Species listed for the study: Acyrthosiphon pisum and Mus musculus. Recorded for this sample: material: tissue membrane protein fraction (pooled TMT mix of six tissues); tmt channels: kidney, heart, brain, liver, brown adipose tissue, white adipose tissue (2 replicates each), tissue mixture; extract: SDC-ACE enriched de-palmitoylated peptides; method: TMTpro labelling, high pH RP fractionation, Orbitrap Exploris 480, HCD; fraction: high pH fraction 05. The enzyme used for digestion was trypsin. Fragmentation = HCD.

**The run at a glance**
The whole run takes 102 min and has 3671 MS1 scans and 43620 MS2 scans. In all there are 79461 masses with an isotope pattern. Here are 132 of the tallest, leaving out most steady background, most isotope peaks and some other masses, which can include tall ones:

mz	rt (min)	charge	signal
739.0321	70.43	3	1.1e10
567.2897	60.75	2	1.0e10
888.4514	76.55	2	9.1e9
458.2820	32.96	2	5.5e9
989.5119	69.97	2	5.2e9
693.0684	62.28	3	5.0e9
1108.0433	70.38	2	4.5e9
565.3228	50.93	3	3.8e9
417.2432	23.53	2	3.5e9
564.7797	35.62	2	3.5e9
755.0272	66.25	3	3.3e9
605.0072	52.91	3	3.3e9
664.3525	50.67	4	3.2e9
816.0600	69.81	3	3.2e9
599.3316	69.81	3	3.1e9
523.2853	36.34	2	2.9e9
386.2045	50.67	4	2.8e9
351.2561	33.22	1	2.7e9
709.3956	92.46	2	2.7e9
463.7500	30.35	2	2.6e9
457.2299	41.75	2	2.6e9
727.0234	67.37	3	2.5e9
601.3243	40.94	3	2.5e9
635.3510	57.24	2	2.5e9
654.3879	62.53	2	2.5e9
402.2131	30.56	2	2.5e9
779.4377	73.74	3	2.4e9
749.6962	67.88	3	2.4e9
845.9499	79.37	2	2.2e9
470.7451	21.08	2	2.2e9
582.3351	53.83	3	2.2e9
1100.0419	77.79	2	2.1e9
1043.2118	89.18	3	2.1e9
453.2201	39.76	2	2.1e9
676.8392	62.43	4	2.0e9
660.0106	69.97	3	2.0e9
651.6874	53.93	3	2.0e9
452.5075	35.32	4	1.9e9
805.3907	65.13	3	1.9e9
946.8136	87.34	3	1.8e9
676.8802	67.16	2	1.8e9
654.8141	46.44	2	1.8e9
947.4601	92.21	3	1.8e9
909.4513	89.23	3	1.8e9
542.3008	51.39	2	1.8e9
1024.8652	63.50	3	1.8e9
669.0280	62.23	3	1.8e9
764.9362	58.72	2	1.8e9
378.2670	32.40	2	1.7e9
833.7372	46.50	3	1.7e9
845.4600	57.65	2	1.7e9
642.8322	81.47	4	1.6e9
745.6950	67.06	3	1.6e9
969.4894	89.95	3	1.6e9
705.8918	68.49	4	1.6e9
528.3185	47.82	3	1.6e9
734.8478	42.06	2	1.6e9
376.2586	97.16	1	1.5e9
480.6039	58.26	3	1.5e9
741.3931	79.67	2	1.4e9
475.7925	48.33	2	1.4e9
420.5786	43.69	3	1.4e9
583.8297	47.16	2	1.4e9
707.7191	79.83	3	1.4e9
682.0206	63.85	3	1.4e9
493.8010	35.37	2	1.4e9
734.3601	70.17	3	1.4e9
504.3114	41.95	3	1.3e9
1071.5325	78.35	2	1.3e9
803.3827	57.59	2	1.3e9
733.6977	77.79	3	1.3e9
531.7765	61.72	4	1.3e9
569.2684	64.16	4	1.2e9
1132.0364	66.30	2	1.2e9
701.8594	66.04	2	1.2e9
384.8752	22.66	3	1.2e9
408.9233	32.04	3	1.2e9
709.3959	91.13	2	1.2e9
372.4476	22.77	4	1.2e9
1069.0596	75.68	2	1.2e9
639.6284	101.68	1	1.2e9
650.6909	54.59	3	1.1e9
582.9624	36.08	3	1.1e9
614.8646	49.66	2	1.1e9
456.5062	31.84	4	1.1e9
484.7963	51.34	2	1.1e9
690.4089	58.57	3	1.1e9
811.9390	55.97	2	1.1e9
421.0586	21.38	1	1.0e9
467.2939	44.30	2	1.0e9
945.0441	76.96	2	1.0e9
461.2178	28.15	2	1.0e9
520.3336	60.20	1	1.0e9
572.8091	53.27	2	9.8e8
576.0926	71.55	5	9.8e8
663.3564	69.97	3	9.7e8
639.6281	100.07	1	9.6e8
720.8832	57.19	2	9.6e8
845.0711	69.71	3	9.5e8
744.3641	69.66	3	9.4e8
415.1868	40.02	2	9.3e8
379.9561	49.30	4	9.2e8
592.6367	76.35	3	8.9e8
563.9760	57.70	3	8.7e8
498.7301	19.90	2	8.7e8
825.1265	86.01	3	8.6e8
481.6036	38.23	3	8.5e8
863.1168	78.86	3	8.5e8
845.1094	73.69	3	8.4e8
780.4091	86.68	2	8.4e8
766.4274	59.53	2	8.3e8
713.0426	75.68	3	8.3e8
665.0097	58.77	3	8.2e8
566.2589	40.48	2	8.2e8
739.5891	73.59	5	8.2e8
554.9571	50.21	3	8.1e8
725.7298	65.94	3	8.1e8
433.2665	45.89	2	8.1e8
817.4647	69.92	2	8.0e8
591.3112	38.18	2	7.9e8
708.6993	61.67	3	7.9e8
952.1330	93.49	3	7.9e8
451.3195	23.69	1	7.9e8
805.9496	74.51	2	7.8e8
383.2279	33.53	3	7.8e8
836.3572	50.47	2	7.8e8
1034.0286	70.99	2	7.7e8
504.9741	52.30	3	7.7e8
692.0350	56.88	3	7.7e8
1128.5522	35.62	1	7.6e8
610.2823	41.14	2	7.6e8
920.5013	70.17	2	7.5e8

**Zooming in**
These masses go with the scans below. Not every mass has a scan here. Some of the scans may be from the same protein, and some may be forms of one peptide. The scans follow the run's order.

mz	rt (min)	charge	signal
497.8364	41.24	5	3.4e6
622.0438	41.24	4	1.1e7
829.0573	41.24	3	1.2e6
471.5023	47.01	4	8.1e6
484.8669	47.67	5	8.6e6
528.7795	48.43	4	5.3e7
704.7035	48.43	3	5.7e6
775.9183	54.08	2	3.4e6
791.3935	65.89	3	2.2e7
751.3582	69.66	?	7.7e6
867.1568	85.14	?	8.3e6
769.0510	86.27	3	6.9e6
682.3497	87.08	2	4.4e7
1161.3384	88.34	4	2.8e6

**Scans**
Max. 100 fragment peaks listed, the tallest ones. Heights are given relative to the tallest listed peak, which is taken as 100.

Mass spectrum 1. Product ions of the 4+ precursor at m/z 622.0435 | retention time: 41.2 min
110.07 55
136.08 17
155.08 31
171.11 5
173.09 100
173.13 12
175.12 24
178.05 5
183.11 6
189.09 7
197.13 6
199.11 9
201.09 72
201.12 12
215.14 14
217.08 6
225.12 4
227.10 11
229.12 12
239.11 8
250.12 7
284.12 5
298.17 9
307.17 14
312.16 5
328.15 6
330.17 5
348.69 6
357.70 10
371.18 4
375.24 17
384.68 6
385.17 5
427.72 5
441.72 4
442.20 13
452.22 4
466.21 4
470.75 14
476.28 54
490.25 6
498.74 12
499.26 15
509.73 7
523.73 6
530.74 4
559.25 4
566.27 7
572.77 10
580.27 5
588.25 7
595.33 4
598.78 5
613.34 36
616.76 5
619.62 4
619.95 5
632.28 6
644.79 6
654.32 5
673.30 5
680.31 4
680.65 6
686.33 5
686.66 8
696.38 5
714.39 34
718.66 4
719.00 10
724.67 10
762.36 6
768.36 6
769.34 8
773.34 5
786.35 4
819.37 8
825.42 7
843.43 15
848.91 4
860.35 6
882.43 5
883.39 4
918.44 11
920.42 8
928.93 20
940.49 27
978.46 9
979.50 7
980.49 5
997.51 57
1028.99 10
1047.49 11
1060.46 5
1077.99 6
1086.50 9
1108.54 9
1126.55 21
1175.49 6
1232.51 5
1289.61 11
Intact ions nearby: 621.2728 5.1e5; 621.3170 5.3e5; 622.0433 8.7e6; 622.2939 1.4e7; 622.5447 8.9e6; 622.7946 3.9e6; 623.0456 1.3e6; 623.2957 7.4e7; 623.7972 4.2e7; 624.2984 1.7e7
Sequence: AELDTVC(cam)RHNYEGPETHTSLR
Reliability: 99%
Also possible: -
Source protein: H-2 class II histocompatibility antigen, A beta chain (H2-Ab1, P14483)
Assignments:
173.09 a2
201.09 b2
997.51 y9
110.07 imm H
476.28 y4
613.34 y5
714.39 y6
155.08 GP internal
940.49 y8
175.12 y1
1126.55 y10
928.93 y15^2+
375.24 y3
136.08 imm Y
499.26 y9^2+
843.43 y7
307.17 y5^2+
470.75 y8^2+
201.12 TV internal
229.12 LD internal
173.13 TV-28 internal
1289.61 y11
227.10 PE internal
724.67 y18^3+
357.70 y6^2+
1028.99 y17^2+
978.46 y16^2+
1086.50 y18^2+
199.11 PE-28 internal
298.17 y5-18^2+
1108.54 y10-18
920.42 y15-17^2+
686.66 y17^3+ isotope
239.11 TH internal
189.09 TS internal
979.50 y9-18
825.42 y7-18
566.27 y14^3+
217.08 DT internal
490.25 y9-18^2+
1077.99 y18-17^2+
348.69 y6-18^2+
328.15 PET internal
183.11 TV-18 internal
762.36 y19^3+
330.17 LDT internal
686.33 y17^3+
385.17 GPET internal
619.95 y15^3+ isotope
980.49 y9-17
312.16 LDT-18 internal
284.12 EGP internal
773.34 b13^2+
598.78 b10^2+
696.38 y6-18
595.33 y5-18
848.91 y14^2+
680.31 b11^2+
619.62 y15^3+

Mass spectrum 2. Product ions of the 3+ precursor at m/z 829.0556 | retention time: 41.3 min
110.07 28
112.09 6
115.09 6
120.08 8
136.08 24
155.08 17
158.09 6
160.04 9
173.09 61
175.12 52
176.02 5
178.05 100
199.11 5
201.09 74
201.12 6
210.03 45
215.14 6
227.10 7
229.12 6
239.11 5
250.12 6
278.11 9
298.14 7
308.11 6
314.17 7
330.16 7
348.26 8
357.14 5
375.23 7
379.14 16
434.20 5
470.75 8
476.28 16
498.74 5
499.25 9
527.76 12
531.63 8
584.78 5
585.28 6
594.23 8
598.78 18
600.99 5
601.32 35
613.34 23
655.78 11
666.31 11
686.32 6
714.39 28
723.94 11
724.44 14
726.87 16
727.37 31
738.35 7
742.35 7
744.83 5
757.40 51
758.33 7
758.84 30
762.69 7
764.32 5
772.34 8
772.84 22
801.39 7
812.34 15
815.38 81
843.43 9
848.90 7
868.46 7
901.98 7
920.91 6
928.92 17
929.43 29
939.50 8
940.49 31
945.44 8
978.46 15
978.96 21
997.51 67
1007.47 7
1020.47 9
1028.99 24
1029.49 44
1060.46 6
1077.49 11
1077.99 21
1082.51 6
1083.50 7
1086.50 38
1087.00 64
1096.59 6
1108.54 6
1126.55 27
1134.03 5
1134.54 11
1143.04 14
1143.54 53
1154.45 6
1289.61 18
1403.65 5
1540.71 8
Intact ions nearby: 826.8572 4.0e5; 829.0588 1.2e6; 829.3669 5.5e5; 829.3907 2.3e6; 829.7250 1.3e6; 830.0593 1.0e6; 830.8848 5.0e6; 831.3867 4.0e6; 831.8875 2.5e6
The same neutral mass as scan 1, at another charge and at about the same time. The peaks in common include that scan's y9^2+, y10, y11, y14^2+, y15^2+, y16^2+, y17^2+ and y18^2+.
Sequence: AELDTVC(cam)RHNYEGPETHTSLR
Reliability: 99%
Also possible: -
Source protein: H-2 class II histocompatibility antigen, A beta chain (H2-Ab1, P14483)
Assignments:
201.09 b2
997.51 y9
1087.00 y18^2+ isotope
173.09 a2
175.12 y1
1029.49 y17^2+ isotope
1086.50 y18^2+
940.49 y8
929.43 y15^2+ isotope
110.07 imm H
714.39 y6
1126.55 y10
1028.99 y17^2+
136.08 imm Y
613.34 y5
978.96 y16^2+ isotope
1077.99 y18-17^2+
1289.61 y11
598.78 b10^2+
928.92 y15^2+
155.08 GP internal
476.28 y4
978.46 y16^2+
1143.04 y19^2+
1134.54 y19-17^2+
1077.49 y18-18^2+
843.43 y7
278.11 NY internal
499.25 y9^2+
1020.47 y17-17^2+
1540.71 y13
945.44 b8
470.75 y8^2+
375.23 y3
848.90 y14^2+
314.17 b3
227.10 PE internal
330.16 LDT internal
229.12 LD internal
201.12 TV internal
250.12 NY-28 internal
112.09 imm R-17
1082.51 b9
1108.54 y10-18
158.09 y1-17
1134.03 y19-18^2+
199.11 PE-28 internal
1403.65 y12
239.11 TH internal
744.83 b12^2+

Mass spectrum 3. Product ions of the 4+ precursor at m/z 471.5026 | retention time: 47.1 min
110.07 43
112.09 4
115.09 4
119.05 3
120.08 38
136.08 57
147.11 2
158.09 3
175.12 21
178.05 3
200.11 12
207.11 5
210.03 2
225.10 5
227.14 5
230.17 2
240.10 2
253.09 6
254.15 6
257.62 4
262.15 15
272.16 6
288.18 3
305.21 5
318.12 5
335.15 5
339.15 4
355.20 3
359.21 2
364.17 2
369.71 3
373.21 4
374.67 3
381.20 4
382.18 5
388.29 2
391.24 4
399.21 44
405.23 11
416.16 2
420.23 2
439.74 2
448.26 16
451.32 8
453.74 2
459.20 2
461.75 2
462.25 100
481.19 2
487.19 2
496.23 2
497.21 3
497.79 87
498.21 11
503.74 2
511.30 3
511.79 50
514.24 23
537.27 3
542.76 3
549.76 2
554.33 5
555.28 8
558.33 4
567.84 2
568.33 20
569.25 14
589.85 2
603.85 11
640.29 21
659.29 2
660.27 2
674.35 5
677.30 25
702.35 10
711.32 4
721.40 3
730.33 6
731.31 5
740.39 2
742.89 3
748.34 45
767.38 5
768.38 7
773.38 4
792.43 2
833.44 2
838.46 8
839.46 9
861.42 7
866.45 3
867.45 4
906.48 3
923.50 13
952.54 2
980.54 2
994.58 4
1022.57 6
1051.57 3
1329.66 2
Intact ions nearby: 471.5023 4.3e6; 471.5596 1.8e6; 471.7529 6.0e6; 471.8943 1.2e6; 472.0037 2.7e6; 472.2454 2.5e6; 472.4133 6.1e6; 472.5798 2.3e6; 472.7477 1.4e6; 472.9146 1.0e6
Sequence: (tmtpro)-NRYANVIAYDHSR
Reliability: 99%
Also possible: -
Source protein: Receptor-type tyrosine-protein phosphatase F (Ptprf, A2A8L5) (or a close relative)
Assignments:
462.25 b5^2+
136.08 imm Y
511.79 b6^2+
748.34 y6
399.21 y3
110.07 imm H
677.30 y5
514.24 y4
175.12 y1
568.33 b7^2+
262.15 y2
923.50 b5
200.11 y3^2+
603.85 b8^2+
405.23 b4^2+
861.42 y7
253.09 DH internal
1022.57 b6
730.33 y6-18
382.18 y3-17
305.21 intact tag
225.10 HS internal
731.31 y6-17
994.58 a6
381.20 y3-18
257.62 y4^2+
112.09 imm R-17
339.15 y5^2+
558.33 b2-17
369.71 b3^2+
497.21 y4-17
374.67 y6^2+
906.48 b5-17
158.09 y1-17
721.40 b3-17
288.18 b2^2+
742.89 b10^2+
659.29 y5-18
453.74 b5-17^2+
792.43 b4-17
496.23 y4-18
416.16 YDH internal
487.19 AYDH internal
660.27 y5-17

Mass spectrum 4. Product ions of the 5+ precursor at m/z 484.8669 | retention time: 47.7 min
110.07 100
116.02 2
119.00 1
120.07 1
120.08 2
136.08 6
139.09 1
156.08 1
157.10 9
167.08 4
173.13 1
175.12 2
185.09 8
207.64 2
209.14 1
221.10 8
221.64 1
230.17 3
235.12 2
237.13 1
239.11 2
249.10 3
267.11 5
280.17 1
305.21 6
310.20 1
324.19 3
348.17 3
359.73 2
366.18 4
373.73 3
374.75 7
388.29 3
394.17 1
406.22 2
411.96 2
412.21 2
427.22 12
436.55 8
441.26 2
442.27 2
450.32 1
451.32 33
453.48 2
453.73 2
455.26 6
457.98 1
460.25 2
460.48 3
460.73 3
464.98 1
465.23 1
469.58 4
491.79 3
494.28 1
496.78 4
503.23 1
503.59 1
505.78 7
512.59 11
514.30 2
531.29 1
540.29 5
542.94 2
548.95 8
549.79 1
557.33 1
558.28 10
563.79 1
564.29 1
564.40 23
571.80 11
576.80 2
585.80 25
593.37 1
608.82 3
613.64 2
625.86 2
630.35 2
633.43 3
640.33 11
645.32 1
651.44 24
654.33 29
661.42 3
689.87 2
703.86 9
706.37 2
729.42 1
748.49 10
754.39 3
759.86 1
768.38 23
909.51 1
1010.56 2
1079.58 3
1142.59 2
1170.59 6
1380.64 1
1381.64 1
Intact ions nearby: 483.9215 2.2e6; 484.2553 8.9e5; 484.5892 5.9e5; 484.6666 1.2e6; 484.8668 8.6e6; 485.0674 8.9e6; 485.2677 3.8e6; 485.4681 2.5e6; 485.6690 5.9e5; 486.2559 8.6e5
Sequence: (tmtpro)-RGEVYTC(cam)HVEHPSLK(tmtpro)
Reliability: 99%
Also possible: -
Source protein: H-2 class II histocompatibility antigen, A beta chain (H2-Ab1, P14483) (or a close relative)
Assignments:
110.07 imm H
451.32 y1
654.33 b8^2+
585.80 b7^2+
651.44 y3
768.38 b10^2+
564.40 y2
512.59 b10^3+
748.49 y4
558.28 b11^3+
703.86 b9^2+
157.10 PS-28 internal
185.09 PS internal
436.55 b8^3+
505.78 b6^2+
374.75 y4^2+
136.08 imm Y
305.21 intact tag
1170.59 b7
455.26 b5^2+
267.11 EH internal
167.08 PS-18 internal
469.58 b9^3+
366.18 HVE internal
496.78 b6-18^2+
373.73 b4^2+
249.10 EH-18 internal
633.43 y3-18
324.19 b3^2+
348.17 HVE-18 internal
625.86 y8^2+
576.80 b7-18^2+
239.11 EH-28 internal
1142.59 a7
1010.56 b6
235.12 HP internal
630.35 b3-17
209.14 HV-28 internal
237.13 HV internal
729.42 b4-17
557.33 y7^2+
645.32 b8-18^2+
503.23 HVEH internal
909.51 b5

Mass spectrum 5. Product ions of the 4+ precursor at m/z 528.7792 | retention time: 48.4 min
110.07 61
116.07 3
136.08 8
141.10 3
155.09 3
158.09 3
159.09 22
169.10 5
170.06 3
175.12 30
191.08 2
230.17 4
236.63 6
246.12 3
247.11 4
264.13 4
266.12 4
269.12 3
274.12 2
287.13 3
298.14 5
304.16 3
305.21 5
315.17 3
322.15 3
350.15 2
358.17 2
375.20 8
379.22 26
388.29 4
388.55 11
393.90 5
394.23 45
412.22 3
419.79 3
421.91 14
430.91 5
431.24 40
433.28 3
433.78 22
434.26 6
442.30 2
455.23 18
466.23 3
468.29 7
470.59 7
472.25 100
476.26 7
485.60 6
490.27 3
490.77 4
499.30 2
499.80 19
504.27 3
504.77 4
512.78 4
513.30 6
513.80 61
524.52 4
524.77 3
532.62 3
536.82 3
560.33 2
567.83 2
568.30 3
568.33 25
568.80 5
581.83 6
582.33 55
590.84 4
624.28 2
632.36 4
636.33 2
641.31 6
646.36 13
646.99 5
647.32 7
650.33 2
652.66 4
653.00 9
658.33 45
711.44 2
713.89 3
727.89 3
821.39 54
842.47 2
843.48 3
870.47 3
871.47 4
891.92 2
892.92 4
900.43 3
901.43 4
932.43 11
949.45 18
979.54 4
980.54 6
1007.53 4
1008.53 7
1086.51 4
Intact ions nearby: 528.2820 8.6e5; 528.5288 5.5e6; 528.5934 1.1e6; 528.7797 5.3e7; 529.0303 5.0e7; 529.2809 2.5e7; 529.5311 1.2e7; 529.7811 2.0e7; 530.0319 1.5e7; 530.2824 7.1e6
Sequence: (tmtpro)-EK(tmtpro)C(cam)HQYWPAER
Reliability: 99%
Also possible: -
Source protein: Receptor-type tyrosine-protein phosphatase F (Ptprf, A2A8L5) (or a close relative)
Assignments:
472.25 y4
513.80 b3^2+
110.07 imm H
582.33 b4^2+
821.39 y6
658.33 y5
431.24 b5^3+
175.12 y1
433.78 b2^2+
159.09 imm W
949.45 y7
455.23 y4-17
646.36 b5^2+
932.43 y7-17
388.55 b4^3+
136.08 imm Y
375.20 y3
236.63 y4^2+
434.26 b1
641.31 y5-17
485.60 b6^3+
169.10 PA internal
298.14 PAE internal
305.21 intact tag
266.12 HQ internal
524.52 precursor-17^4+
1086.51 y8
727.89 b6^2+
287.13 y2-17
158.09 y1-17
524.77 precursor-17^4+ isotope
304.16 y2
141.10 PA-28 internal
466.23 y7-18^2+
322.15 YW-28 internal
358.17 y3-17
350.15 YW internal

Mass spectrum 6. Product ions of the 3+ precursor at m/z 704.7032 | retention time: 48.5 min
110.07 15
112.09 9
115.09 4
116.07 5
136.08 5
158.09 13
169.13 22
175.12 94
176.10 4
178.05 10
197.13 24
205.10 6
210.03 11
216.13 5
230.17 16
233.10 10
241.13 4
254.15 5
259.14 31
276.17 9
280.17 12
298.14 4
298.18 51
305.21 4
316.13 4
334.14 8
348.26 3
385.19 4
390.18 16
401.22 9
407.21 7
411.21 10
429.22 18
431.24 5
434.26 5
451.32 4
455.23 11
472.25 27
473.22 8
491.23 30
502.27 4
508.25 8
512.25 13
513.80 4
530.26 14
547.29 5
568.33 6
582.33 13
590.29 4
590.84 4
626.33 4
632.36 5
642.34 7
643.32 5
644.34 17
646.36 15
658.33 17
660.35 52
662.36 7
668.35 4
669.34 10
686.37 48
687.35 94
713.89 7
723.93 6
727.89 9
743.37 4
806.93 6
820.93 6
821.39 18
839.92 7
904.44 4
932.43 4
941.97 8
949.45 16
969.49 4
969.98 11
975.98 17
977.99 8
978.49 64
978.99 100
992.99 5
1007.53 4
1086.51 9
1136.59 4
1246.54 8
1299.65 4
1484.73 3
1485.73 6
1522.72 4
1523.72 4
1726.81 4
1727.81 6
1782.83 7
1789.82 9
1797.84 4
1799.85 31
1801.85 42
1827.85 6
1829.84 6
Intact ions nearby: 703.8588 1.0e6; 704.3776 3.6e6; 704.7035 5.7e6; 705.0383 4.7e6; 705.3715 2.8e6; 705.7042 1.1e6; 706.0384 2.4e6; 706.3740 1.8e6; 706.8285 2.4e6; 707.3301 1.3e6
Same neutral mass as scan 5, in a different charge state and at about the same time. The peaks in common include scan 5's b5^2+, b6^2+, y1, y4, y5, y6, y7 and y8.
Sequence: (tmtpro)-EK(tmtpro)C(cam)HQYWPAER
Reliability: 99%
Also possible: -
Source protein: Receptor-type tyrosine-protein phosphatase F (Ptprf, A2A8L5) (or a close relative)
Assignments:
175.12 y1
472.25 y4
821.39 y6
658.33 y5
949.45 y7
110.07 imm H
646.36 b5^2+
158.09 y1-17
582.33 b4^2+
455.23 y4-17
1086.51 y8
727.89 b6^2+
112.09 imm R-17
1246.54 y9
839.92 y10^2+
820.93 b7^2+
434.26 b1
136.08 imm Y
298.14 PAE internal
305.21 intact tag
969.49 b10^2+
513.80 b3^2+
932.43 y7-17

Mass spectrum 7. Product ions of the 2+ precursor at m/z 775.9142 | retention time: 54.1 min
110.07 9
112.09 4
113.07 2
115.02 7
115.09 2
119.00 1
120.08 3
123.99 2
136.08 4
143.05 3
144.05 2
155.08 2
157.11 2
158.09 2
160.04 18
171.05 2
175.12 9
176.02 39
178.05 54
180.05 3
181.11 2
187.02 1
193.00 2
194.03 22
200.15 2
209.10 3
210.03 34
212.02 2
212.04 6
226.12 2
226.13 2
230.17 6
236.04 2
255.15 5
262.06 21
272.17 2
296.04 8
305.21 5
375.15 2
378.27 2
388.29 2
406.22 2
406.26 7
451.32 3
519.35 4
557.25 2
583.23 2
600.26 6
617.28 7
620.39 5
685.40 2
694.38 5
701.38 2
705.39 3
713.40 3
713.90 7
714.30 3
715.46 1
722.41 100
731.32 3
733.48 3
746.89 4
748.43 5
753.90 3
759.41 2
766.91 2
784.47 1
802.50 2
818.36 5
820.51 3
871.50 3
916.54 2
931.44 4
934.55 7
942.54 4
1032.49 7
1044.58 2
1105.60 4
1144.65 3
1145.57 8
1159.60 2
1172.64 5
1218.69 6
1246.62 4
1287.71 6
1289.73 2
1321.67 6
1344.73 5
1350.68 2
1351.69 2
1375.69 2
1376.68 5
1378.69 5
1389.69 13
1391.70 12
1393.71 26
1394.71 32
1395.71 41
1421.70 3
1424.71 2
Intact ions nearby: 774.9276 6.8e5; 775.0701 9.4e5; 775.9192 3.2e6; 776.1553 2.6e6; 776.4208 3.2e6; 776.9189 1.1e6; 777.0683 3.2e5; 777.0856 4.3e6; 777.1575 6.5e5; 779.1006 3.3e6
Sequence: (tmtpro)-TLTISNPQGC(cam)R
Reliability: 90%
Also possible: -
Source protein: Interferon regulatory factor 5 (Irf5, P56477)
Assignments:
175.12 y1
1145.57 y10
406.26 b1
1032.49 y9
934.55 b6
617.28 y5
600.26 y5-17
818.36 y7
620.39 b3
305.21 intact tag
931.44 y8
112.09 imm R-17
519.35 b2
733.48 b4
714.30 y6-17
820.51 b5
731.32 y6
158.09 y1-17
766.91 precursor-18^2+
916.54 b6-18
375.15 y3-17
378.27 a1
157.11 y1-18
802.50 b5-18
715.46 b4-18

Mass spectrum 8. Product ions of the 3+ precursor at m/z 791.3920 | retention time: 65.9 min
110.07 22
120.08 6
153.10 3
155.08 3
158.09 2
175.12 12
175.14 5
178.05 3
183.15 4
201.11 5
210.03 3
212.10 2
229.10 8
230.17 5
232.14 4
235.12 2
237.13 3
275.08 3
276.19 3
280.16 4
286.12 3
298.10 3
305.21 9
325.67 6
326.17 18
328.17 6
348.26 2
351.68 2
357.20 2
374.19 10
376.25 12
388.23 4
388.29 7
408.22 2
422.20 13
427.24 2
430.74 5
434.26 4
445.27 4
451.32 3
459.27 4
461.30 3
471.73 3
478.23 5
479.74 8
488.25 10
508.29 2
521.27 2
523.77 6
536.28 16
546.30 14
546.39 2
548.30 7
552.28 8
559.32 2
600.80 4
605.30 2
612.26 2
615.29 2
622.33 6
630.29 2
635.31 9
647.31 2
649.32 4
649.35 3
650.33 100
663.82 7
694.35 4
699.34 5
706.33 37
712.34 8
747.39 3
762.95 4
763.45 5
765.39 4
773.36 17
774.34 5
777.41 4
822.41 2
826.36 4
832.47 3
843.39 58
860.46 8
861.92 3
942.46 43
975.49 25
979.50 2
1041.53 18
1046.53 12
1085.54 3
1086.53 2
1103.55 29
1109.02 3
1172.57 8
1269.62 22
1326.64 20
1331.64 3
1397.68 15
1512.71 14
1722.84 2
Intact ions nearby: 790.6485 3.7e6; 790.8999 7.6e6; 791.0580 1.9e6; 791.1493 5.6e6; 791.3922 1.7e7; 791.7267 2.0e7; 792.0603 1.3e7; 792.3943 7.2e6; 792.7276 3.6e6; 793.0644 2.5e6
Sequence: (tmtpro)-AC(cam)NPLDAGPMVVHC(cam)SAGVGR
Reliability: 99%
Also possible: -
Source protein: Receptor-type tyrosine-protein phosphatase F (Ptprf, A2A8L5)
Assignments:
650.33 b3
843.39 y8
942.46 y9
706.33 y7
1103.55 b8
975.49 b6
1269.62 y12
110.07 imm H
1326.64 y13
326.17 PLD internal
1041.53 y10
536.28 b2
1397.68 y14
1512.71 y15
546.30 y6
422.20 y8^2+
1046.53 b7
175.12 y1
376.25 b1
635.31 y12^2+
305.21 intact tag
860.46 b5
1172.57 y11
229.10 PM internal
663.82 y13^2+
622.33 a3
328.17 PMV internal
201.11 PM-28 internal
699.34 y14^2+
388.23 y4
232.14 y2
459.27 y5
826.36 y8-17
155.08 GP internal
832.47 a5
286.12 GPM internal
298.10 HC(cam) internal
471.73 y9^2+
237.13 VH internal
747.39 b4
861.92 y17^2+
1085.54 b8-18
275.08 C(cam)N internal
1331.64 b10
521.27 y10^2+
1722.84 y17
158.09 y1-17
348.26 a1
212.10 NP internal
1086.53 b8-17
508.29 a2
427.24 PMVV internal

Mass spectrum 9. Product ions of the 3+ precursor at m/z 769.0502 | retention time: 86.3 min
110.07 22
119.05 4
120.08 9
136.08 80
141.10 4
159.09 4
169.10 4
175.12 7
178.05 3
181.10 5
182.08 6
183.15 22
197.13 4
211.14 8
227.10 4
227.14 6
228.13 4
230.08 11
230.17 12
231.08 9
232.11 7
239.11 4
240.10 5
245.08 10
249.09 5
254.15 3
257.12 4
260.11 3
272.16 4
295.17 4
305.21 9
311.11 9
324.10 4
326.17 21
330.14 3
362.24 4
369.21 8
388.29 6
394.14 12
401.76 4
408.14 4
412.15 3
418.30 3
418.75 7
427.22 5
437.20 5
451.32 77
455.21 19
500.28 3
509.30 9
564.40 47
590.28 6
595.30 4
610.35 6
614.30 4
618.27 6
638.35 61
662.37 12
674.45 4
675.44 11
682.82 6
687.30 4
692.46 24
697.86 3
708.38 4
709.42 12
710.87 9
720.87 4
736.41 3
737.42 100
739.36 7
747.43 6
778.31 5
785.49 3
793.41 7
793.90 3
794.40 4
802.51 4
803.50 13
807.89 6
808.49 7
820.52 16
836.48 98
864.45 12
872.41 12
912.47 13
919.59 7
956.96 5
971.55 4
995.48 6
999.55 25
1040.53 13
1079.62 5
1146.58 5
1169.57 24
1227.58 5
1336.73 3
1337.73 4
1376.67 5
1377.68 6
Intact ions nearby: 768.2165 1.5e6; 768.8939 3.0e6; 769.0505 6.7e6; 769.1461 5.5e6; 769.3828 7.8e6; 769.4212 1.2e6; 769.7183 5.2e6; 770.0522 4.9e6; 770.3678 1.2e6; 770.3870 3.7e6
Sequence: (tmtpro)-IEDMAMMTHLHEPAVLY
Reliability: 90%
Also possible: -
Source protein: Myosin-4 (Myh4, Q5SX39) (or a close relative)
Assignments:
136.08 imm Y
110.07 imm H
872.41 b12^2+
662.37 b3
864.45 b5
305.21 intact tag
793.41 b4
739.36 b10^2+
995.48 b6
807.89 b11^2+
182.08 y1
682.82 b9^2+
1227.58 b8
295.17 y2
418.30 b1

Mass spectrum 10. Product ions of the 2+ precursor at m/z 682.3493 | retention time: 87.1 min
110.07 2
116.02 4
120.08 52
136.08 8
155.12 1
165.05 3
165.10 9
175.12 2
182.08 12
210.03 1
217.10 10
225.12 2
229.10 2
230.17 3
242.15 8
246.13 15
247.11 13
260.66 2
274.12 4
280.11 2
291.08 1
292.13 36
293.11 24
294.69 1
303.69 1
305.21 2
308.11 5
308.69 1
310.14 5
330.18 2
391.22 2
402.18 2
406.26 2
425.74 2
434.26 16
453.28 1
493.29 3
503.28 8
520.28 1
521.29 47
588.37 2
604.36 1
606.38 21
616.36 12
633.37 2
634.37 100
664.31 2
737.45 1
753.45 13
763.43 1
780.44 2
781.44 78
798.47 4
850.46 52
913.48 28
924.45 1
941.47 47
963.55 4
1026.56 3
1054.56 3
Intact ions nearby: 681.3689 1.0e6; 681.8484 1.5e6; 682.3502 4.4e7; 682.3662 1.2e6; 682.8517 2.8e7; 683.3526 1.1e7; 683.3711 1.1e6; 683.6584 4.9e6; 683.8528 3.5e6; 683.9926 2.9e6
Sequence: (tmtpro)-ESIFC(cam)IQY
Reliability: 99%
Also possible: -
Source protein: Myosin-4 (Myh4, Q5SX39) (or a close relative)
Assignments:
634.37 b3
781.44 b4
120.08 imm F
521.29 b2
941.47 b5
292.13 y2-18
913.48 a5
293.11 y2-17
606.38 a3
434.26 b1
246.13 C(cam)I-28 internal
753.45 a4
616.36 b3-18
182.08 y1
136.08 imm Y
503.28 b2-18
242.15 IQ internal
310.14 y2
308.11 FC(cam) internal
274.12 C(cam)I internal
1054.56 b6
1026.56 a6
493.29 a2
406.26 a1
305.21 intact tag
280.11 FC(cam)-28 internal
402.18 C(cam)IQ internal
763.43 b4-18

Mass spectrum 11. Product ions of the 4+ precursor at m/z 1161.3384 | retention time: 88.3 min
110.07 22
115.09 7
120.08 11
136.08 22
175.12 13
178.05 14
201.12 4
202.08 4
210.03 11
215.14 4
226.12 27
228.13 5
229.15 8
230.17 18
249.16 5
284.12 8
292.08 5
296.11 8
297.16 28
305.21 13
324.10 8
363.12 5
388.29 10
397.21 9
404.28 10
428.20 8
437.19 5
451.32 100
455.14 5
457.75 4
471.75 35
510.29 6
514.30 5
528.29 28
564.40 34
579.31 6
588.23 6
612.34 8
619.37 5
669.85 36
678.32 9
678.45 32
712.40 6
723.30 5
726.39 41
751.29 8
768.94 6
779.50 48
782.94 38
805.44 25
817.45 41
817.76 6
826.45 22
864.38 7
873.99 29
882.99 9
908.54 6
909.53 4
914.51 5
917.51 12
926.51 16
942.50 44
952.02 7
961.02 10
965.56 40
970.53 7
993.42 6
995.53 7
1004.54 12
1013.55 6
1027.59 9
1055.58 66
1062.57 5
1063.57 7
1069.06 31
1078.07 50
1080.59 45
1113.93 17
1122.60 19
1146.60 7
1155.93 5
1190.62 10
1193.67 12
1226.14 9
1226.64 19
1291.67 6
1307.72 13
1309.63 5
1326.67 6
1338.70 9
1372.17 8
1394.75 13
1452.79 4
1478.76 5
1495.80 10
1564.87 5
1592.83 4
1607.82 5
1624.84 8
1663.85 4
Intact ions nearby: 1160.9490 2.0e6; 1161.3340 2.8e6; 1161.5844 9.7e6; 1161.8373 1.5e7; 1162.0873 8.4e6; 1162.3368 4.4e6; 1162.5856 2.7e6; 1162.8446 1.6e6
Sequence: (tmtpro)-VTNGEHLPADLLSLSSSEPQAMC(cam)YIETSNLDGETNLK(tmtpro)
Reliability: 99%
Also possible: -
Source protein: Phospholipid-transporting ATPase IA (Atp8a1, P70704)
Assignments:
451.32 y1
1055.58 b7
1078.07 b18^2+
779.50 y4
1080.59 y7
942.50 b6
726.39 b11^2+
817.45 b13-18^2+
965.56 y6
782.94 b12^2+
669.85 b10^2+
471.75 b6^2+
564.40 y2
678.45 y3
1069.06 b18-18^2+
873.99 b14-18^2+
528.29 b7^2+
297.16 PQA internal
226.12 PQ internal
805.44 b5
826.45 b13^2+
136.08 imm Y
110.07 imm H
1226.64 b21^2+ isotope
926.51 b15^2+
305.21 intact tag
1394.75 y10
1307.72 y9
1004.54 b17-18^2+
1193.67 y8
917.51 b15-18^2+
1190.62 b20^2+
1495.80 y11
961.02 b16-18^2+
404.28 b1
1338.70 b10
397.21 LPAD internal
882.99 b14^2+
1027.59 a7
1226.14 b21^2+
428.20 PQAM internal
284.12 PAD internal
751.29 PQAMC(cam)Y internal
296.11 C(cam)Y-28 internal
612.34 b9^2+
324.10 C(cam)Y internal
1624.84 y12
1063.57 y7-17
908.54 y5
510.29 PADLL internal
1291.67 b22^2+
1013.55 b17^2+
588.23 PQAMC(cam) internal
1564.87 b12
1062.57 y7-18
1607.82 y12-17
228.13 NL internal
455.14 MC(cam)Y internal
914.51 a6
1478.76 y11-17
292.08 MC(cam) internal
437.19 C(cam)YI internal
619.37 b3
363.12 AMC(cam) internal
201.12 LS internal
202.08 SN internal

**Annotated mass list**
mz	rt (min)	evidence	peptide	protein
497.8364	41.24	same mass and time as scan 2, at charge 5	AELDTVC(cam)RHNYEGPETHTSLR	H2-Ab1
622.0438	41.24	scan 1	AELDTVC(cam)RHNYEGPETHTSLR	H2-Ab1
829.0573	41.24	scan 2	AELDTVC(cam)RHNYEGPETHTSLR	H2-Ab1
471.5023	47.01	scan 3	(tmtpro)-NRYANVIAYDHSR	Ptprf (or a close relative)
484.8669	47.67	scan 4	(tmtpro)-RGEVYTC(cam)HVEHPSLK(tmtpro)	H2-Ab1 (or a close relative)
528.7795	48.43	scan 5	(tmtpro)-EK(tmtpro)C(cam)HQYWPAER	Ptprf (or a close relative)
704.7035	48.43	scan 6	(tmtpro)-EK(tmtpro)C(cam)HQYWPAER	Ptprf (or a close relative)
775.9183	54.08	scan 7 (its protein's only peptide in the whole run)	(tmtpro)-TLTISNPQGC(cam)R	Irf5 (rests on one peptide)
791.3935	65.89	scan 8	(tmtpro)-AC(cam)NPLDAGPMVVHC(cam)SAGVGR	Ptprf
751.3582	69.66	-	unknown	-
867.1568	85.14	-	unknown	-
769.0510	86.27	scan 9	(tmtpro)-IEDMAMMTHLHEPAVLY	Myh4 (or a close relative)
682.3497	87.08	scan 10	(tmtpro)-ESIFC(cam)IQY	Myh4 (or a close relative)
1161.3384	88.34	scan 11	(tmtpro)-VTNGEHLPADLLSLSSSEPQAMC(cam)YIETSNLDGETNLK(tmtpro)	Atp8a1

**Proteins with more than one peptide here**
- Scans 1, 2 and 4: 2 peptides of H-2 class II histocompatibility antigen, A beta chain (H2-Ab1, P14483). These scans cover residues 100-120 and 195-209 of its 265 residues. 1 of the peptides could also come from a close relative.
- Scans 3, 5, 6 and 8: 3 peptides of Receptor-type tyrosine-protein phosphatase F (Ptprf, A2A8L5). These scans cover residues 1370-1382, 1526-1545 and 1738-1748 of its 1898 residues. 2 of the peptides could also come from a close relative.
- Scans 9 and 10: 2 peptides of Myosin-4 (Myh4, Q5SX39). These scans cover residues 88-104 and 813-820 of its 1939 residues. Each could also come from a close relative.